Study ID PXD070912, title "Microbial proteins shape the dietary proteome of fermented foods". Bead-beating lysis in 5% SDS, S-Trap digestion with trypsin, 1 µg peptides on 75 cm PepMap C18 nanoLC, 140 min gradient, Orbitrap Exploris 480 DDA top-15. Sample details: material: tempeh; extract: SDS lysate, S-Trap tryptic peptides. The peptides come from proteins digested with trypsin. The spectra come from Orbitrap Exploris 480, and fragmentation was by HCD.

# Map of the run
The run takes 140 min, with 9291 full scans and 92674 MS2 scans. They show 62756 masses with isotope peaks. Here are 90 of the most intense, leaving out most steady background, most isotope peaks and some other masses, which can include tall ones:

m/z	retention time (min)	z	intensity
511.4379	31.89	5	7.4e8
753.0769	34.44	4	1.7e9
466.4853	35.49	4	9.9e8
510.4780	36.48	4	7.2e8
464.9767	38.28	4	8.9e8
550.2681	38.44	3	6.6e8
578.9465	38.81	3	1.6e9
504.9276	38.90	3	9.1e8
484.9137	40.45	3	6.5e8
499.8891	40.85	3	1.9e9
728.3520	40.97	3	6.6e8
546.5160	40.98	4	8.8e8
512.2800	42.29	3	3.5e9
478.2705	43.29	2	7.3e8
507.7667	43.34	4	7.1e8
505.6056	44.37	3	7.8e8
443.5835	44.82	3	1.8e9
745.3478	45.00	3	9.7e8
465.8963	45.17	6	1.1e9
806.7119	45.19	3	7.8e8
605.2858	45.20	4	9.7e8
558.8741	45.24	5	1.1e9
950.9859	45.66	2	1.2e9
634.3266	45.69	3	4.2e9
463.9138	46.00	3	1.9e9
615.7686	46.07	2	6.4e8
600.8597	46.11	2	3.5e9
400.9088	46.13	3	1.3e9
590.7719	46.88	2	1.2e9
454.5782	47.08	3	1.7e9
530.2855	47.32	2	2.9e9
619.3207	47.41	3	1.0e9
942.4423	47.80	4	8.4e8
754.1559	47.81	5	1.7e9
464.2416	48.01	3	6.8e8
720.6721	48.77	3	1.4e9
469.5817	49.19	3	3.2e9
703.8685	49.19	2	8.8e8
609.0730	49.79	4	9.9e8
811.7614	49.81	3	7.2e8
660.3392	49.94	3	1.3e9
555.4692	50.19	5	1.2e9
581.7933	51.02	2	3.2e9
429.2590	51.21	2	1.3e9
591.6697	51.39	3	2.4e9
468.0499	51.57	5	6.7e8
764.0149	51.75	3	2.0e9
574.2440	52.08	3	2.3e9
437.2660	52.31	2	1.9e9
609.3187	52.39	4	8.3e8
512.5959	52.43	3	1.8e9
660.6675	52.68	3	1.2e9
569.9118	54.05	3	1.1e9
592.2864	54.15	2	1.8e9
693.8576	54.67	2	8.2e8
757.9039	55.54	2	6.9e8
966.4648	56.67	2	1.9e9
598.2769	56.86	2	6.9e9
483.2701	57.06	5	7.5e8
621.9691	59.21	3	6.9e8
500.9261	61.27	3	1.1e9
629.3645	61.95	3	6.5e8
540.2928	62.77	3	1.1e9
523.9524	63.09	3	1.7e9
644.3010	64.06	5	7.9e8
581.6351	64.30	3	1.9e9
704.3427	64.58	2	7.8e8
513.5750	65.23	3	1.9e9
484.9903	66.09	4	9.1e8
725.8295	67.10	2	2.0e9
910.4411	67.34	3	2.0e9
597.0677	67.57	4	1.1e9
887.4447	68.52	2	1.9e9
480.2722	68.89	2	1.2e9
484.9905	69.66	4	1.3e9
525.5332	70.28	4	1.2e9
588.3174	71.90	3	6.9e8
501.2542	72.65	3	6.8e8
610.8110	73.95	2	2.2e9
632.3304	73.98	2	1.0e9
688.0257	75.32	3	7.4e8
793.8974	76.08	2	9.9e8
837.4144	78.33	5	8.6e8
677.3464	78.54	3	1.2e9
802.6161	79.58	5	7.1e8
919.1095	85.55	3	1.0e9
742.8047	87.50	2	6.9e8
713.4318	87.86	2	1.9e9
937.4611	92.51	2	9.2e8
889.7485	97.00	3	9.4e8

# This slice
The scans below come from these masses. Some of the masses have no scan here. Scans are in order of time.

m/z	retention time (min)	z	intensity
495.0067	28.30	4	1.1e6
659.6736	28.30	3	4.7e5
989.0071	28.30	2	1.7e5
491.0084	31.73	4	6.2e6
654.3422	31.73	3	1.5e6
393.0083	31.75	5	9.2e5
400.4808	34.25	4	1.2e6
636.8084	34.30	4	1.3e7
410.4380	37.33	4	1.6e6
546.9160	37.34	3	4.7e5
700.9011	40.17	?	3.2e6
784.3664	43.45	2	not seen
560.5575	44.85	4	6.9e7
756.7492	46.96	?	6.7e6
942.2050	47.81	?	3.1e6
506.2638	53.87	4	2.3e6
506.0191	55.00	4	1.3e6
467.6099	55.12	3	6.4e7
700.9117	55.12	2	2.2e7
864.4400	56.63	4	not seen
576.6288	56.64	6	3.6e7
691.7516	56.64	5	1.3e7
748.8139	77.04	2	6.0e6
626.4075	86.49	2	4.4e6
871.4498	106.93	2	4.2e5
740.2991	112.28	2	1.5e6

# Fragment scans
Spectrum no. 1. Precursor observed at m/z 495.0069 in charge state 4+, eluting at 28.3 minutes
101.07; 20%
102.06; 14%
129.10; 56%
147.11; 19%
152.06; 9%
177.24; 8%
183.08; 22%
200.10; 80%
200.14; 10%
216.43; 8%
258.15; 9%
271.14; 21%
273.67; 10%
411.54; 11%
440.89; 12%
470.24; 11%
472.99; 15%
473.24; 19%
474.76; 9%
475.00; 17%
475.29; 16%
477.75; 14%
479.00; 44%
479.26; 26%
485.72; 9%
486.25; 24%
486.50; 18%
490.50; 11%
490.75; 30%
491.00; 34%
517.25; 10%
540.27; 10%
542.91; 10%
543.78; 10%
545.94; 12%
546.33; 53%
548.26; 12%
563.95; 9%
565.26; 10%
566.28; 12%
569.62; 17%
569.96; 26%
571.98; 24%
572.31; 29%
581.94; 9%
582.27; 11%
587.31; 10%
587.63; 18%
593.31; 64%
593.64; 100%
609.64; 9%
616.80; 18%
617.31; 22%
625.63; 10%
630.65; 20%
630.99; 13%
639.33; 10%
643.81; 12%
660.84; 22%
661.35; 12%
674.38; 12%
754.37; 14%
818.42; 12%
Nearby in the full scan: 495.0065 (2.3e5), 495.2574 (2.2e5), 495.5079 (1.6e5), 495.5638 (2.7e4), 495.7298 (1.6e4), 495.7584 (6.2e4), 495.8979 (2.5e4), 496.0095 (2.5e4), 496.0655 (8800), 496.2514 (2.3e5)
Candidates:
  AQAAKEKTQEM[Oxidation]AQAAKEK: secure, 99%
Labelled peaks: {"147.11": "y1", "475.29": "y4", "546.33": "y5", "273.67": "y5++", "674.38": "y6", "754.37": "y13++", "818.42": "y14++", "545.94": "y14+++", "569.62": "y15+++", "593.31": "y16+++", "200.10": "b2", "271.14": "b3", "616.80": "b11++", "411.54": "b11+++", "129.10": "y1-H2O", "258.15": "y2-H2O", "566.28": "y10-H2O++", "183.08": "b2-NH3", "470.24": "b9-NH3++", "643.81": "b12-NH3++", "490.50": "precursor-H2O++++", "490.75": "precursor-NH3++++", "101.07": "immonium Q", "102.06": "immonium E", "491.00": "precursor-NH3++++ M+1", "569.96": "y15+++ M+1", "593.64": "y16+++ M+1"}

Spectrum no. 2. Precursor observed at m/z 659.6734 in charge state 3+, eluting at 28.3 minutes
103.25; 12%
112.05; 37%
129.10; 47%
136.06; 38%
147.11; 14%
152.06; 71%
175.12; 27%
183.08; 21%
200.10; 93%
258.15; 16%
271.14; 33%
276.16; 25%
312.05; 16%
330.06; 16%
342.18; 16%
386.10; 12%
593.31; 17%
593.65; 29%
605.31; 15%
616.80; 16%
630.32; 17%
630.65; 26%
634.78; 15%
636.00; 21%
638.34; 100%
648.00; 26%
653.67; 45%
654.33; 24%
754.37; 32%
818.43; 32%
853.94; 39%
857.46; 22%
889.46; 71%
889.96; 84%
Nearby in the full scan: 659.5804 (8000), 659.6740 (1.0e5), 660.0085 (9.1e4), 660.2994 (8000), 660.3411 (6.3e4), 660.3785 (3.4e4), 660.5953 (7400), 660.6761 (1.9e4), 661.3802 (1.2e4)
The same neutral mass as scan 1, in a different charge state and at about the same time. The peaks in common include that scan's b2, b3, b11++, y1, y13++, y14++ and y16+++.
Candidates:
  AQAAKEKTQEM[Oxidation]AQAAKEK: probable, 90%
Labelled peaks: {"147.11": "y1", "276.16": "y2", "754.37": "y13++", "818.43": "y14++", "853.94": "y15++", "889.46": "y16++", "593.31": "y16+++", "636.00": "y17+++", "200.10": "b2", "271.14": "b3", "342.18": "b4", "616.80": "b11++", "129.10": "y1-H2O", "258.15": "y2-H2O", "183.08": "b2-NH3", "638.34": "precursor-CH4SO+++", "653.67": "precursor-H2O+++", "593.65": "y16+++ M+1"}

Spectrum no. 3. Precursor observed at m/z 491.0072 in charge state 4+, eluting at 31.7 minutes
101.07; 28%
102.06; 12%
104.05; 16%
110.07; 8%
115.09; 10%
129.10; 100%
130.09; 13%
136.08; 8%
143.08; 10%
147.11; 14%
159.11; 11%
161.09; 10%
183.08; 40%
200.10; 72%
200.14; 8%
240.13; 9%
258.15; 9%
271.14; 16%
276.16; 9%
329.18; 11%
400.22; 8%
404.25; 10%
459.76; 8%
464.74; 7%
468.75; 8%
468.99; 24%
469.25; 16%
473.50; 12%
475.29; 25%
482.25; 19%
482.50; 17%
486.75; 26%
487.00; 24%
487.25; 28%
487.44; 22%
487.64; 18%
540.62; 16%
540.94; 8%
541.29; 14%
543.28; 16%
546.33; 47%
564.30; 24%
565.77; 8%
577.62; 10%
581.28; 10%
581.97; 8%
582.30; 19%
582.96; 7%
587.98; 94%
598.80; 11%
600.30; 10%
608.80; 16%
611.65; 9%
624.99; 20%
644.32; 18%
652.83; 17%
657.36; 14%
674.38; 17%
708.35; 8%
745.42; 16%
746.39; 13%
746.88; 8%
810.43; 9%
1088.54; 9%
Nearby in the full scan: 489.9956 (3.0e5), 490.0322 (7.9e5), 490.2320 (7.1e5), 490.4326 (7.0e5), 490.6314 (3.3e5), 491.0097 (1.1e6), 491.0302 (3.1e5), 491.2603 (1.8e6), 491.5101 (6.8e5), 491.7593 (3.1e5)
Relative to scan 2, this peptide measures about 16.00 Da lighter. The peaks in common include that scan's b2, b3, y1 and y2. Shifted by that mass, divided by the ion's charge: that scan's b11++ to 608.80, y14++ to 810.43, y16+++ to 587.98.
Candidates:
  AQAAKEKTQEMAQAAKEK: secure, 99%
Labelled peaks: {"147.11": "y1", "276.16": "y2", "404.25": "y3", "475.29": "y4", "546.33": "y5", "674.38": "y6", "745.42": "y7", "810.43": "y14++", "540.62": "y14+++", "564.30": "y15+++", "587.98": "y16+++", "200.10": "b2", "271.14": "b3", "543.28": "b10++", "608.80": "b11++", "644.32": "b12++", "708.35": "b13++", "129.10": "y1-H2O", "130.09": "y1-NH3", "258.15": "y2-H2O", "657.36": "y6-NH3", "329.18": "y6-NH3++", "183.08": "b2-NH3", "600.30": "b11-NH3++", "486.75": "precursor-NH3++++", "115.09": "int. AA-CO", "143.08": "int. AA", "400.22": "int. AAKE", "101.07": "immonium Q", "102.06": "immonium E", "104.05": "immonium M", "487.00": "precursor-NH3++++ M+1"}

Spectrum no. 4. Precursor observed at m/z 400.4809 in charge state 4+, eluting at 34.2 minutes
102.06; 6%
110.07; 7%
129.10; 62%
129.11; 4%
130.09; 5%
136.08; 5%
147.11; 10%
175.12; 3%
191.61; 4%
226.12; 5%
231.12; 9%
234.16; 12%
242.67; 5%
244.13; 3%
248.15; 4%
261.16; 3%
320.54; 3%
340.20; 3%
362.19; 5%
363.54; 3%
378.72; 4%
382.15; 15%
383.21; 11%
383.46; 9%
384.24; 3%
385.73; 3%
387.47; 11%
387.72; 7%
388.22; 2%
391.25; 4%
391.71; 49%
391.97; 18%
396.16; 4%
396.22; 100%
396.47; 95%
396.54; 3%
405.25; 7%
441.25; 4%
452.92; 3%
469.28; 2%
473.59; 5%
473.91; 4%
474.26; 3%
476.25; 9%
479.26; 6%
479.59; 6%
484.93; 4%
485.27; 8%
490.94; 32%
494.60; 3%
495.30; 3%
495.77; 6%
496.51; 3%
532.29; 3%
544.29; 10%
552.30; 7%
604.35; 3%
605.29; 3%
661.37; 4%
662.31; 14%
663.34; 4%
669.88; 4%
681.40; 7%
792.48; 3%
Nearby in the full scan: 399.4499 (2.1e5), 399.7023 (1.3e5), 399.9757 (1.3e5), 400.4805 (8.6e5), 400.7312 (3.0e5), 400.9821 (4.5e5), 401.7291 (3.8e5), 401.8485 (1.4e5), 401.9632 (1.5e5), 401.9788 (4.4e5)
Candidates:
  KNRLPSLKGETNNK: secure, 99%
Labelled peaks: {"147.11": "y1", "261.16": "y2", "476.25": "y4", "605.29": "y5", "662.31": "y6", "495.77": "y9++", "544.29": "y10++", "452.92": "y12+++", "490.94": "y13+++", "405.25": "b7++", "669.88": "b12++", "484.93": "b13+++", "129.10": "y1-H2O", "130.09": "y1-NH3", "244.13": "y2-NH3", "226.12": "b2-NH3", "191.61": "b3-NH3++", "495.30": "b4-NH3", "248.15": "b4-NH3++", "340.20": "b6-NH3++", "792.48": "b7-NH3", "604.35": "b11-NH3++", "661.37": "b12-NH3++", "396.22": "precursor-NH3++++", "384.24": "int. NRL", "102.06": "immonium E", "129.11": "immonium R", "396.47": "precursor-NH3++++ M+1"}

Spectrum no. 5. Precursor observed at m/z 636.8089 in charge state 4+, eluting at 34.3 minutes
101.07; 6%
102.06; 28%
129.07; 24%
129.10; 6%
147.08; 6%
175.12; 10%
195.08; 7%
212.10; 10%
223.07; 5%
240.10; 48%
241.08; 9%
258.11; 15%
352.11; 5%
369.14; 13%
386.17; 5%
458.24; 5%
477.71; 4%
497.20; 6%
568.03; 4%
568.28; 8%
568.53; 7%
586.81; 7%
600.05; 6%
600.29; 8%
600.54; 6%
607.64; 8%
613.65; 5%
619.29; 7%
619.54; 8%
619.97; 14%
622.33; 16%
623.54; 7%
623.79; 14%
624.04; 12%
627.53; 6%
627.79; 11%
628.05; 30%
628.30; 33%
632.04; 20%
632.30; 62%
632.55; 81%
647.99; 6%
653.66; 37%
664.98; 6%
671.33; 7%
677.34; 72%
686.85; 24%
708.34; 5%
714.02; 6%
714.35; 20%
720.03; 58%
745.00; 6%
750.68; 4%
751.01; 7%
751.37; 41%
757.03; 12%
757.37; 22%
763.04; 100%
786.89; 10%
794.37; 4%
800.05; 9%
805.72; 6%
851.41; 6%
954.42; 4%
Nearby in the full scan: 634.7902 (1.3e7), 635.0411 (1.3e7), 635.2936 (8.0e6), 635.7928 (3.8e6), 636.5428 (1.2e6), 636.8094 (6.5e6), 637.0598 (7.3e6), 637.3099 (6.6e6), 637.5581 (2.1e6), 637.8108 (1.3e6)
Candidates:
  EQEQATREAEEAQREQEQAKR: secure, 99%
Labelled peaks: {"175.12": "y1", "586.81": "y9++", "622.33": "y10++", "686.85": "y11++", "458.24": "y11+++", "751.37": "y12++", "786.89": "y13++", "851.41": "y14++", "653.66": "y16+++", "677.34": "y17+++", "720.03": "y18+++", "763.04": "y19+++", "805.72": "y20+++", "258.11": "b2", "240.10": "b2-H2O", "369.14": "b3-H2O", "497.20": "b4-H2O", "954.42": "b8-H2O", "477.71": "b8-H2O++", "102.06": "a1", "632.55": "precursor-NH3++++", "386.17": "int. QEQ", "101.07": "immonium Q"}

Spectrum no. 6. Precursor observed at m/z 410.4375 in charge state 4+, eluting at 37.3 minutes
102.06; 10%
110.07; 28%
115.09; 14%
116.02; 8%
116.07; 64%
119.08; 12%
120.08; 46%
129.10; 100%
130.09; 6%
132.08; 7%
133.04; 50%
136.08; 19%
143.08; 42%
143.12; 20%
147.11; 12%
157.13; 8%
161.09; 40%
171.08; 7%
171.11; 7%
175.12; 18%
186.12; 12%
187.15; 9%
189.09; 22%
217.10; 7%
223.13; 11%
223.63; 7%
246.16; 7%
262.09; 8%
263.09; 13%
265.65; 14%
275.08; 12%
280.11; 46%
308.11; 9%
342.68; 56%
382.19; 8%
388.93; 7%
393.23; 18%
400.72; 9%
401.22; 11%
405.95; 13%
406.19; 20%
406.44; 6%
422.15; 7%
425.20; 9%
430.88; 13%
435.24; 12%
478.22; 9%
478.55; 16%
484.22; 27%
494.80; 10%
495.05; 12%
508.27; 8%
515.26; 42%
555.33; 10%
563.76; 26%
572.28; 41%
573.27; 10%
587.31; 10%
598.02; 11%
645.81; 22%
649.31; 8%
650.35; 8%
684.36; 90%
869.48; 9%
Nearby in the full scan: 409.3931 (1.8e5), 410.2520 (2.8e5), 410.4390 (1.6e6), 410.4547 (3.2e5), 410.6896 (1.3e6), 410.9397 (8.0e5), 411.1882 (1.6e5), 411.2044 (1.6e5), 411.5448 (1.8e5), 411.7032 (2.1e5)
Candidates:
  STC[Carbamidomethyl]FNC[Carbamidomethyl]GKPGHFAR: secure, 99%
Labelled peaks: {"175.12": "y1", "246.16": "y2", "393.23": "y3", "265.65": "y4++", "587.31": "y5", "684.36": "y6", "342.68": "y6++", "869.48": "y8", "435.24": "y8++", "515.26": "y9++", "572.28": "y10++", "645.81": "y11++", "430.88": "y11+++", "484.22": "y12+++", "189.09": "b2", "563.76": "y10-NH3++", "171.08": "b2-H2O", "161.09": "a2", "186.12": "int. GK", "262.09": "int. TC[Carbamidomethyl]", "275.08": "int. NC[Carbamidomethyl]", "280.11": "int. C[Carbamidomethyl]F-CO", "308.11": "int. C[Carbamidomethyl]F", "422.15": "int. C[Carbamidomethyl]FN", "110.07": "immonium H", "120.08": "immonium F", "133.04": "immonium C(cam)"}

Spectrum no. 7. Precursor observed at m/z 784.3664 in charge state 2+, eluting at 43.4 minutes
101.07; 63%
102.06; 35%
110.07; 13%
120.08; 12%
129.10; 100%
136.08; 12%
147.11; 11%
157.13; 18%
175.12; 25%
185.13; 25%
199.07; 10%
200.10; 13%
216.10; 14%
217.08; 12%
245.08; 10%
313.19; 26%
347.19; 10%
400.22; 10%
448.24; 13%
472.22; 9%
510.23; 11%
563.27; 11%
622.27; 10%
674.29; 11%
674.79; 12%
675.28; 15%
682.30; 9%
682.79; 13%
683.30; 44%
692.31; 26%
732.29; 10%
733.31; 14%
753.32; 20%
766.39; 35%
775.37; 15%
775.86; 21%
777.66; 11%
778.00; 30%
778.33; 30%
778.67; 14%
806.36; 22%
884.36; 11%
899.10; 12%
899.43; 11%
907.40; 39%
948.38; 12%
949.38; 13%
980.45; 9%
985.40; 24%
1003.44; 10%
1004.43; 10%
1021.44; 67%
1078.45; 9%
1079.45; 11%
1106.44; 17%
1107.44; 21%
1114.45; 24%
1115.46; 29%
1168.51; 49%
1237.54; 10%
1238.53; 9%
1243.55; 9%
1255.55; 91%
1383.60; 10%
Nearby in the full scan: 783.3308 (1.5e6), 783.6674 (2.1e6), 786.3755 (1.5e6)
Candidates:
  LAQSFNTNEDTAEK: secure, 99%
Labelled peaks: {"147.11": "y1", "347.19": "y3", "448.24": "y4", "563.27": "y5", "692.31": "y6", "806.36": "y7", "907.40": "y8", "1021.44": "y9", "1168.51": "y10", "1255.55": "y11", "1383.60": "y12", "185.13": "b2", "313.19": "b3", "400.22": "b4", "129.10": "y1-H2O", "675.28": "y6-NH3", "1004.43": "y9-NH3", "1237.54": "y11-H2O", "1238.53": "y11-NH3", "683.30": "y12-H2O++", "157.13": "a2", "775.37": "precursor-H2O++", "199.07": "int. DT-H2O", "200.10": "int. AQ", "216.10": "int. QS", "217.08": "int. DT", "245.08": "int. ED", "101.07": "immonium Q", "102.06": "immonium E", "120.08": "immonium F", "775.86": "precursor-H2O++ M+1"}

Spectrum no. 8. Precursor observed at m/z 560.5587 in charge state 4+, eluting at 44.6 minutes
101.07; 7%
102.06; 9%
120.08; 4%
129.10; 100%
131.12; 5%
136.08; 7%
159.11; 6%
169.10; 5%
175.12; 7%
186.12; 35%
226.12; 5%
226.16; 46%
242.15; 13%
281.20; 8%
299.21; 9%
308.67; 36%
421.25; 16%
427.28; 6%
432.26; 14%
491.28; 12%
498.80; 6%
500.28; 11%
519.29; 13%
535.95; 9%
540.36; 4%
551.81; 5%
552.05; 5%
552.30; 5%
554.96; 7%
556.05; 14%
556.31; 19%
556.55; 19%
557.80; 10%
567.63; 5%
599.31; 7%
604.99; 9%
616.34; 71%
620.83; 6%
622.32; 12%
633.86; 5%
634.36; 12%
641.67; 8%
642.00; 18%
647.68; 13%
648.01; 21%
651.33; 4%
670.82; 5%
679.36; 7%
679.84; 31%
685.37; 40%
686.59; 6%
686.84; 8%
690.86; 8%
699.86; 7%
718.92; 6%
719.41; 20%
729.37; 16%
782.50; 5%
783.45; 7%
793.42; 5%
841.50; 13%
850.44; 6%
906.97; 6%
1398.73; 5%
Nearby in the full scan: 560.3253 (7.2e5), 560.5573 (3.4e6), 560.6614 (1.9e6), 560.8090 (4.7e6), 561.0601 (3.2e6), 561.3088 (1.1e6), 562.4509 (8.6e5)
Candidates:
  SPWLLGQSVQNIRSGPSVSAR: favoured, 80%
  something else: outside chance, 20%
Labelled peaks: {"175.12": "y1", "432.26": "y4", "519.29": "y5", "616.34": "y6", "308.67": "y6++", "793.42": "y15++", "599.31": "y6-NH3", "556.05": "precursor-H2O++++", "556.31": "precursor-NH3++++", "101.07": "immonium Q", "556.55": "precursor-NH3++++ M+1"}

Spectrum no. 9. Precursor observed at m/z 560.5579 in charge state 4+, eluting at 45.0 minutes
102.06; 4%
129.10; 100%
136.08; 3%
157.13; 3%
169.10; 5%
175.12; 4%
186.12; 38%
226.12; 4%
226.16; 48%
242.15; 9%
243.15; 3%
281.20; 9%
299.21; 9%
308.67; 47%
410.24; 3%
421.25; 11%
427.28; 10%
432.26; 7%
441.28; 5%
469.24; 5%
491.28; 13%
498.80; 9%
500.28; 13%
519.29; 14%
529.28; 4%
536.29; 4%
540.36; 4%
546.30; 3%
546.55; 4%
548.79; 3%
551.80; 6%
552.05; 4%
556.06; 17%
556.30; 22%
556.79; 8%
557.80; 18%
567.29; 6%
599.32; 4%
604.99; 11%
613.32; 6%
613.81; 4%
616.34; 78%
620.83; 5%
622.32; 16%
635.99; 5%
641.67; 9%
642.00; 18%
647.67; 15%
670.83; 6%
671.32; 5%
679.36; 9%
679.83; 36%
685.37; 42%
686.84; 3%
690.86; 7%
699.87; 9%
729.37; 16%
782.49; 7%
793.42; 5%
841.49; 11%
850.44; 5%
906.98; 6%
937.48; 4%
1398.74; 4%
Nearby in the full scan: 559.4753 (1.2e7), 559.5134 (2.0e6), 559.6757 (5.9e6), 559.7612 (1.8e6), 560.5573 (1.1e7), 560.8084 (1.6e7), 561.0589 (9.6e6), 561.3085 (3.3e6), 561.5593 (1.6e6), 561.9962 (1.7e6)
Candidates:
  SPWLLGQSVQNIRSGPSVSAR: outside chance, 35%
  something else: favoured, 65%
Labelled peaks: {"175.12": "y1", "432.26": "y4", "519.29": "y5", "616.34": "y6", "308.67": "y6++", "793.42": "y15++", "529.28": "y15+++", "599.32": "y6-NH3", "556.06": "precursor-H2O++++", "556.30": "precursor-NH3++++"}

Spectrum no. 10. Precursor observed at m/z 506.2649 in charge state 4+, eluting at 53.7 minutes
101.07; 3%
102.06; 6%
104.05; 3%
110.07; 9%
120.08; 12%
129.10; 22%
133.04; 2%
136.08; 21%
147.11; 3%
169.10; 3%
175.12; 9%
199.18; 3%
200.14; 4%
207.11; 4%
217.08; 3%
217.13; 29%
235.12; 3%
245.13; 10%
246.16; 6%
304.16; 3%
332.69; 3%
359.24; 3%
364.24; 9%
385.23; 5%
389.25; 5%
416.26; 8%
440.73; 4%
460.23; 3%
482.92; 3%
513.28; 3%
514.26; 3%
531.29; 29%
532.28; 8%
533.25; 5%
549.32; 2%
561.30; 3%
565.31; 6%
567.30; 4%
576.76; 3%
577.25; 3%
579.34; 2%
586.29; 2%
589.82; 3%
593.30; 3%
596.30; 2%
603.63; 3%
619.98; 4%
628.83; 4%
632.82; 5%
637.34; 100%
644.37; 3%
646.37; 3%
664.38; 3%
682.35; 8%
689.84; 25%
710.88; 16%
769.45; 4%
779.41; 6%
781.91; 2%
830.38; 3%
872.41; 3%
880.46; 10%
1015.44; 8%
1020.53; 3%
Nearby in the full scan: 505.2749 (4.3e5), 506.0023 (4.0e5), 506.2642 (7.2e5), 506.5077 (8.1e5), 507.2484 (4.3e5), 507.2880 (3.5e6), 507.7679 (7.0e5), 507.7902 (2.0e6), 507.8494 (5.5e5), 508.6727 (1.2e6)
Candidates:
  LLHPHYRDTMNIN[Deamidated]GLAR: secure, 99%
Labelled peaks: {"175.12": "y1", "246.16": "y2", "359.24": "y3", "416.26": "y4", "531.29": "y5", "644.37": "y6", "364.24": "b3", "632.82": "b10++", "689.84": "b11++", "460.23": "b11+++", "514.26": "y5-NH3", "199.18": "a2", "104.05": "immonium M", "110.07": "immonium H", "136.08": "immonium Y"}

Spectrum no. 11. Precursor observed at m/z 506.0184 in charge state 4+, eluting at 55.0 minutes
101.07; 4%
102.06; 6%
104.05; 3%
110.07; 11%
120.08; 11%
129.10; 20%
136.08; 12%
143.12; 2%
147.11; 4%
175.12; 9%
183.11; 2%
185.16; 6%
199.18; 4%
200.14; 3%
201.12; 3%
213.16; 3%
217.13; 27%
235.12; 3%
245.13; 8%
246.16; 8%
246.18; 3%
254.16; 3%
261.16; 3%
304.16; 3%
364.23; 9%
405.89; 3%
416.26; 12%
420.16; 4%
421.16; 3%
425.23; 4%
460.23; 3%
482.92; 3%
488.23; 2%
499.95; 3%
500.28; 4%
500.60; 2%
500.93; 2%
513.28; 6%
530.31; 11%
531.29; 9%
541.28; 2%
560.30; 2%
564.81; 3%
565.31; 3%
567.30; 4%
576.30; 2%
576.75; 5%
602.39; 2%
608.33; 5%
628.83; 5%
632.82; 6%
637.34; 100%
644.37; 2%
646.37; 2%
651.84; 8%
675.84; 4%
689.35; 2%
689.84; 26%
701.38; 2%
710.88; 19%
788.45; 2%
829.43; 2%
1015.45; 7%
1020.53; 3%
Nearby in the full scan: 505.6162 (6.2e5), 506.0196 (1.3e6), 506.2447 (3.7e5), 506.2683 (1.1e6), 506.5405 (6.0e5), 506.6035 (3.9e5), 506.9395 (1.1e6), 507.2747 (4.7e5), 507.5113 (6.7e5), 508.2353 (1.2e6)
Against scan 10, this peptide measures about 0.99 Da lighter. Shared peaks include scan 10's b3, b10++, b11++, b11+++, y1, y2 and y4. Shifted by that mass: that scan's y5 to 530.31.
Candidates:
  LLHPHYRDTMNINGLAR: secure, 99%
Labelled peaks: {"175.12": "y1", "246.16": "y2", "416.26": "y4", "530.31": "y5", "364.23": "b3", "567.30": "b9++", "632.82": "b10++", "689.84": "b11++", "460.23": "b11+++", "513.28": "y5-NH3", "199.18": "a2", "104.05": "immonium M", "110.07": "immonium H", "136.08": "immonium Y"}

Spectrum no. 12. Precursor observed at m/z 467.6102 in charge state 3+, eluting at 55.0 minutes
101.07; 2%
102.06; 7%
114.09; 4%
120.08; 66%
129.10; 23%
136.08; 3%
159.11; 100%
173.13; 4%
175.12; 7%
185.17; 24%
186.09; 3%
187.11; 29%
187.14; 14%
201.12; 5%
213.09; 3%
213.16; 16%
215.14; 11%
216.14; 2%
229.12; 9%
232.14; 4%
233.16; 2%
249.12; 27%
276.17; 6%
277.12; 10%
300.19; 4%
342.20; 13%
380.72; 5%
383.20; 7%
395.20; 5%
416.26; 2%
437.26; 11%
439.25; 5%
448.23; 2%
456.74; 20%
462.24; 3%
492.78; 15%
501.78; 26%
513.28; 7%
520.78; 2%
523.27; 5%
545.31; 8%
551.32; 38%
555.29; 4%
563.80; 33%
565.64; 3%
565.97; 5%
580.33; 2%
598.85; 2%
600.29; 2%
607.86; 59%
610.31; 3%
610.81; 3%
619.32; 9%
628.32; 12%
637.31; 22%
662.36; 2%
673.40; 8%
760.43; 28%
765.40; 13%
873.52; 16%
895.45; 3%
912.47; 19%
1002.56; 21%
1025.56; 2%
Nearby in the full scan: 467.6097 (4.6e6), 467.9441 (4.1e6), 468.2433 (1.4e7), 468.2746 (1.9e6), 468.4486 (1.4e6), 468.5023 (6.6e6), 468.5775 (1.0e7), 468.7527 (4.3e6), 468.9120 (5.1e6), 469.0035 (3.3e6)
Candidates:
  SVIVEISKEQIR: secure, 99%
Labelled peaks: {"175.12": "y1", "416.26": "y3", "545.31": "y4", "673.40": "y5", "760.43": "y6", "380.72": "y6++", "873.52": "y7", "437.26": "y7++", "1002.56": "y8", "501.78": "y8++", "551.32": "y9++", "607.86": "y10++", "187.11": "b2", "300.19": "b3", "492.78": "y8-H2O++", "598.85": "y10-H2O++", "159.11": "a2", "173.13": "int. IS-CO", "185.17": "int. VI-CO", "201.12": "int. IS", "213.16": "int. VI", "216.14": "int. SK", "229.12": "int. VE", "342.20": "int. IVE", "101.07": "immonium Q", "102.06": "immonium E"}

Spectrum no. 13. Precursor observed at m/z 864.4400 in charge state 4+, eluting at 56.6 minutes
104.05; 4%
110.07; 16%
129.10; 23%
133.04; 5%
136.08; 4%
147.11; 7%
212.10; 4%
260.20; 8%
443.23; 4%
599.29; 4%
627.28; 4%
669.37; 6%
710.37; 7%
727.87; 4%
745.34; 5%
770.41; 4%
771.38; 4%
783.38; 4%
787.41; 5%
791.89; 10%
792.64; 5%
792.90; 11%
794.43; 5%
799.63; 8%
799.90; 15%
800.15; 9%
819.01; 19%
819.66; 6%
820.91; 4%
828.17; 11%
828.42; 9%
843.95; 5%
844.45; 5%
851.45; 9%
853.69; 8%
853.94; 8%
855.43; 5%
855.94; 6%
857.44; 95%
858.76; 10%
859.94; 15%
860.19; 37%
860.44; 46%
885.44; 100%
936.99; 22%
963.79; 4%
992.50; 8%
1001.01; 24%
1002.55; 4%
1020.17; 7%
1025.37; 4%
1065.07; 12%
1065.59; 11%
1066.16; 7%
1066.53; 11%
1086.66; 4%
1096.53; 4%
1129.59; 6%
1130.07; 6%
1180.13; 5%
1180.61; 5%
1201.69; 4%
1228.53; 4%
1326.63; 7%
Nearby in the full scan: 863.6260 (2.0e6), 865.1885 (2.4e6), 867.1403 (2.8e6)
Candidates:
  TGRGPTVTDPNTEKQGEVFYVPRDENLGHLK: probable, 90%
Labelled peaks: {"147.11": "y1", "260.20": "y2", "794.43": "y13++", "843.95": "y14++", "936.99": "y16++", "1001.01": "y17++", "1065.07": "y18++", "710.37": "y18+++", "1129.59": "y19++", "1180.13": "y20++", "857.44": "y22+++", "669.37": "b7", "770.41": "b8", "885.44": "b9", "443.23": "b9++", "1096.53": "b11", "599.29": "b12++", "1326.63": "b13", "727.87": "b14++", "791.89": "b15++", "1020.17": "b28+++", "129.10": "y1-H2O", "992.50": "y17-NH3++", "783.38": "b15-NH3++", "1130.07": "b21-H2O++", "859.94": "precursor-H2O++++", "860.19": "precursor-NH3++++", "212.10": "int. PN", "110.07": "immonium H", "136.08": "immonium Y", "844.45": "y14++ M+1", "860.44": "precursor-NH3++++ M+1"}

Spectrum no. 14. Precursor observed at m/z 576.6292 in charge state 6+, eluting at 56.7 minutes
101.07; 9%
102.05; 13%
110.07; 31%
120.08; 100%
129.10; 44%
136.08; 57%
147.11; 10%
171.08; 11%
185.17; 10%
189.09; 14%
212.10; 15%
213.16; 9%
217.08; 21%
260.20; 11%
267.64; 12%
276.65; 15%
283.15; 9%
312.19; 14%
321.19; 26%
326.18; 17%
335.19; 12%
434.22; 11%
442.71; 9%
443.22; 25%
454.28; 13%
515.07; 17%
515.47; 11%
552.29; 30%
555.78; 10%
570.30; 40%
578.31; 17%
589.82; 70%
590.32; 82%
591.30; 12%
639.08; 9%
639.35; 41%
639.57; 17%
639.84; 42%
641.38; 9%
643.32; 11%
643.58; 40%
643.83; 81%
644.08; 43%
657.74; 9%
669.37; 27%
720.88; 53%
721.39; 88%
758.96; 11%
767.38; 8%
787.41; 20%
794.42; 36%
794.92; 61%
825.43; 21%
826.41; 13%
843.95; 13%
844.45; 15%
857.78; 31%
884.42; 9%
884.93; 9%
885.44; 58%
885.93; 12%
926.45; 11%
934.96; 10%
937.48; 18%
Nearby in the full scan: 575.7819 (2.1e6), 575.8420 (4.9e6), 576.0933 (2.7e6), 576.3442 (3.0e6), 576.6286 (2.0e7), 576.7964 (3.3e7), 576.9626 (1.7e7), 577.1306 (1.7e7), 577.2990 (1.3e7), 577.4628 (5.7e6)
Same neutral mass as scan 13, in a different charge state and at about the same time. Shared peaks include scan 13's b7, b9, b9++, y1, y2, y13++ and y14++.
Candidates:
  TGRGPTVTDPNTEKQGEVFYVPRDENLGHLK: probable, 90%
Labelled peaks: {"147.11": "y1", "260.20": "y2", "454.28": "y4", "589.82": "y10++", "639.35": "y11++", "720.88": "y12++", "794.42": "y13++", "843.95": "y14++", "570.30": "b6", "669.37": "b7", "335.19": "b7++", "885.44": "b9", "443.22": "b9++", "884.93": "b17++", "129.10": "y1-H2O", "552.29": "b6-H2O", "276.65": "b6-H2O++", "326.18": "b7-H2O++", "434.22": "b9-H2O++", "641.38": "a7", "189.09": "int. TD-CO", "212.10": "int. PN", "217.08": "int. TD", "101.07": "immonium Q", "102.05": "immonium E", "110.07": "immonium H", "120.08": "immonium F", "136.08": "immonium Y", "590.32": "y10++ M+1", "639.84": "y11++ M+1", "721.39": "y12++ M+1", "794.92": "y13++ M+1", "844.45": "y14++ M+1"}

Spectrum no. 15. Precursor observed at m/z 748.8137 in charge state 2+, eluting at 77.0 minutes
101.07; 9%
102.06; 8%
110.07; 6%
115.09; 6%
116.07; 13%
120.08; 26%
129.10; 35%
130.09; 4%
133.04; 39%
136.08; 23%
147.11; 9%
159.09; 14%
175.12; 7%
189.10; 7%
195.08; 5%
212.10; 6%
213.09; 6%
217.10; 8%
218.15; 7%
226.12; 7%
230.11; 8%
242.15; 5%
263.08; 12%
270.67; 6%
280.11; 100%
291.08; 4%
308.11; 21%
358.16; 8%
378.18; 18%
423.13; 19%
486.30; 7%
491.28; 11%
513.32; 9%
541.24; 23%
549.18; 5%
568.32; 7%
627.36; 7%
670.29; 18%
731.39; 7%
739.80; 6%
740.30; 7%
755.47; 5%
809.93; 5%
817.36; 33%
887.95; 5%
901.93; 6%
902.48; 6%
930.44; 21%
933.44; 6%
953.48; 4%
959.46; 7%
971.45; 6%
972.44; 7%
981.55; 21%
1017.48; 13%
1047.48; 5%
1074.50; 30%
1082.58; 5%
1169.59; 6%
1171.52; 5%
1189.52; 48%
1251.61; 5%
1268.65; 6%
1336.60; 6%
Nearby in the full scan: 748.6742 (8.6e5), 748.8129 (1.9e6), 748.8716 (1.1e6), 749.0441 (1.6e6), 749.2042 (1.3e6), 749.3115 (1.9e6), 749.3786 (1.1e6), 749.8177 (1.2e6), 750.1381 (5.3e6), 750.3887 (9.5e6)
Candidates:
  C[Carbamidomethyl]FDGSLFEYC[Carbamidomethyl]AK: secure, 99%
Labelled peaks: {"147.11": "y1", "218.15": "y2", "378.18": "y3", "541.24": "y4", "670.29": "y5", "817.36": "y6", "930.44": "y7", "1017.48": "y8", "1074.50": "y9", "1189.52": "y10", "1336.60": "y11", "308.11": "b2", "423.13": "b3", "129.10": "y1-H2O", "130.09": "y1-NH3", "1171.52": "y10-H2O", "549.18": "b5-H2O", "133.04": "a1", "280.11": "a2", "739.80": "precursor-H2O++", "740.30": "precursor-NH3++", "102.06": "immonium E", "120.08": "immonium F", "136.08": "immonium Y"}

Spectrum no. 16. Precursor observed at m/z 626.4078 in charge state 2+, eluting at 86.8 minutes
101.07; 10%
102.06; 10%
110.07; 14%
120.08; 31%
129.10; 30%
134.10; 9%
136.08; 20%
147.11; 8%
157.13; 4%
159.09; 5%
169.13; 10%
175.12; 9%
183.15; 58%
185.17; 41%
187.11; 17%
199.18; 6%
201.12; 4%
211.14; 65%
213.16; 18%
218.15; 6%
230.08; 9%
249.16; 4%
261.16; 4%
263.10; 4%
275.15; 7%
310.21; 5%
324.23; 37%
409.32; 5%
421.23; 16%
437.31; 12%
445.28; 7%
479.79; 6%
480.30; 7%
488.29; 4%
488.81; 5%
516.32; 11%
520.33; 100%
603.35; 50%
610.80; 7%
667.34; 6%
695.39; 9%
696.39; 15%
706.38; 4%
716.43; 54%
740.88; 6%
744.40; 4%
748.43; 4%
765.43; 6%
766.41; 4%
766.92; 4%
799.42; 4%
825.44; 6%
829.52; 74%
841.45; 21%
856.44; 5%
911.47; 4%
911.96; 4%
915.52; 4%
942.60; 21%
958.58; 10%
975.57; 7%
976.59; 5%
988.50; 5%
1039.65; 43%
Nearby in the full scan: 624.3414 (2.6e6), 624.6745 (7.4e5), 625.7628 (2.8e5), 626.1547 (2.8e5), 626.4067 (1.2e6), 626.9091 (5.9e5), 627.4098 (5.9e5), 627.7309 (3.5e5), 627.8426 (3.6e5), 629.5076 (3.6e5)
Candidates:
  LVPLLISAGAVAK: secure, 99%
Labelled peaks: {"147.11": "y1", "218.15": "y2", "445.28": "y5", "516.32": "y6", "603.35": "y7", "716.43": "y8", "829.52": "y9", "942.60": "y10", "1039.65": "y11", "520.33": "y11++", "213.16": "b2", "310.21": "b3", "129.10": "y1-H2O", "201.12": "y2-NH3", "185.17": "a2", "183.15": "int. PL-CO", "211.14": "int. PL", "324.23": "int. PLL", "437.31": "int. PLLI"}

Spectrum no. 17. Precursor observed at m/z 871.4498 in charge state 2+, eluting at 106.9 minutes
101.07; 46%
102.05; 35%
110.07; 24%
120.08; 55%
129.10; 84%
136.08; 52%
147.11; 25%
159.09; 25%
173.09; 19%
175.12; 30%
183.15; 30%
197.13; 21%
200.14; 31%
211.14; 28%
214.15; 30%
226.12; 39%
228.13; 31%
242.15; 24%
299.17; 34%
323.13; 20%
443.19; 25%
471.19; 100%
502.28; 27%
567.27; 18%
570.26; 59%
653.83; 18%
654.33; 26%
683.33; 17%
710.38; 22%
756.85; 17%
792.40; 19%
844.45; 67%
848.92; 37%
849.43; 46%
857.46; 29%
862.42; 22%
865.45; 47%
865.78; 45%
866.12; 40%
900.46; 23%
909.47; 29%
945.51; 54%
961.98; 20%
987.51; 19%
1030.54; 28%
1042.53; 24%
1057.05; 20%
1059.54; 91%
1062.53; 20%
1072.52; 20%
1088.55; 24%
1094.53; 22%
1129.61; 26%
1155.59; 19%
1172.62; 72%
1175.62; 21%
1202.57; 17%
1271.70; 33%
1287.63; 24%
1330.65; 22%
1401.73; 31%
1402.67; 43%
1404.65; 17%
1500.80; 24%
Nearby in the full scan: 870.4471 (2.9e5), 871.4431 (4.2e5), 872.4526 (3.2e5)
Candidates:
  SGPQ[Deamidated]ELVQQVLSGGWR: outside chance, 35%
  something else: favoured, 65%
Labelled peaks: {"175.12": "y1", "1030.54": "y9", "1129.61": "y10", "1500.80": "y13", "101.07": "immonium Q", "102.05": "immonium E", "159.09": "immonium W"}

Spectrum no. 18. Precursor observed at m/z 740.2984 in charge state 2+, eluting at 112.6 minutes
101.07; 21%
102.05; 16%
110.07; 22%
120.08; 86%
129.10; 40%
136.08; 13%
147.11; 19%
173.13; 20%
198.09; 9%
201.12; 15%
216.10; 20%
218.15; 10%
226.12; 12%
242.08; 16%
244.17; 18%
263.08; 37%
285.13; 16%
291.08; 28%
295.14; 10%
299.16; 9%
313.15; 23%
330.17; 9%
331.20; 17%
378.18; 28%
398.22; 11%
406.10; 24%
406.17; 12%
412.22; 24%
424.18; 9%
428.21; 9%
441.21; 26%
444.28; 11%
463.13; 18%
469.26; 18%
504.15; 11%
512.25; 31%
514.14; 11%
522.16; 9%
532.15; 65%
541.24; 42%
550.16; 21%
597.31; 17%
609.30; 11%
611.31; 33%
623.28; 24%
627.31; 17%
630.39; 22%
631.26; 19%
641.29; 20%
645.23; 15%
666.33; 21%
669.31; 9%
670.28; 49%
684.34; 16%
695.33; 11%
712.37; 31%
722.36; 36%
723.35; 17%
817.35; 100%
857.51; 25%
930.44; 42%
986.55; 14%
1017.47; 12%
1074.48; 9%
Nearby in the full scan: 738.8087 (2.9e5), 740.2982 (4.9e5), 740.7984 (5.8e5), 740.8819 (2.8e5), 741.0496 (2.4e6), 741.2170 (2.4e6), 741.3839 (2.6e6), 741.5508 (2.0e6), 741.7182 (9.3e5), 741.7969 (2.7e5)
Against scan 15, the neutral mass is about 17.03 Da lighter. Shared peaks include scan 15's y2, y3, y4, y5, y6, y7, y8 and y9. Shifted by that mass: scan 15's b2 to 291.08, b3 to 406.10.
Candidates:
  C[Pyro-carbamidomethyl]FDGSLFEYC[Carbamidomethyl]AK: favoured, 75%
  something else: outside chance, 25%
Labelled peaks: {"147.11": "y1", "218.15": "y2", "378.18": "y3", "541.24": "y4", "670.28": "y5", "817.35": "y6", "930.44": "y7", "1017.47": "y8", "1074.48": "y9", "291.08": "b2", "406.10": "b3", "463.13": "b4", "550.16": "b5", "129.10": "y1-H2O", "201.12": "y2-NH3", "532.15": "b5-H2O", "645.23": "b6-H2O", "263.08": "a2", "102.05": "immonium E", "120.08": "immonium F", "136.08": "immonium Y"}

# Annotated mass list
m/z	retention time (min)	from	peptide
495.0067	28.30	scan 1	AQAAKEKTQEM[Oxidation]AQAAKEK
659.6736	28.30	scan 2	AQAAKEKTQEM[Oxidation]AQAAKEK
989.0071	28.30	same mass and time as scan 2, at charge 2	AQAAKEKTQEM[Oxidation]AQAAKEK
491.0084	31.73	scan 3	AQAAKEKTQEMAQAAKEK
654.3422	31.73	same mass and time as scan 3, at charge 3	AQAAKEKTQEMAQAAKEK
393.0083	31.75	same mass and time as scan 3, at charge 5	AQAAKEKTQEMAQAAKEK
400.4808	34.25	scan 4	KNRLPSLKGETNNK
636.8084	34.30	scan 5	EQEQATREAEEAQREQEQAKR
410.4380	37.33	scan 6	STC[Carbamidomethyl]FNC[Carbamidomethyl]GKPGHFAR
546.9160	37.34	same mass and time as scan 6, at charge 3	STC[Carbamidomethyl]FNC[Carbamidomethyl]GKPGHFAR
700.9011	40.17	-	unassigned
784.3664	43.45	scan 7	LAQSFNTNEDTAEK
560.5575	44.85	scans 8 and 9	SPWLLGQSVQNIRSGPSVSAR (uncertain)
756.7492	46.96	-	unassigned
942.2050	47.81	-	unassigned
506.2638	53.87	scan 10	LLHPHYRDTMNIN[Deamidated]GLAR
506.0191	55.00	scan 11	LLHPHYRDTMNINGLAR
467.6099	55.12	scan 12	SVIVEISKEQIR
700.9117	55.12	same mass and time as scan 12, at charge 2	SVIVEISKEQIR
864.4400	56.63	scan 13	TGRGPTVTDPNTEKQGEVFYVPRDENLGHLK
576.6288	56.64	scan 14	TGRGPTVTDPNTEKQGEVFYVPRDENLGHLK
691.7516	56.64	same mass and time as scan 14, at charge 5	TGRGPTVTDPNTEKQGEVFYVPRDENLGHLK
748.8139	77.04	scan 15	C[Carbamidomethyl]FDGSLFEYC[Carbamidomethyl]AK
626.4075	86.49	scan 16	LVPLLISAGAVAK
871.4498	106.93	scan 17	SGPQ[Deamidated]ELVQQVLSGGWR (only a guess)
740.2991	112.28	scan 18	C[Pyro-carbamidomethyl]FDGSLFEYC[Carbamidomethyl]AK (uncertain)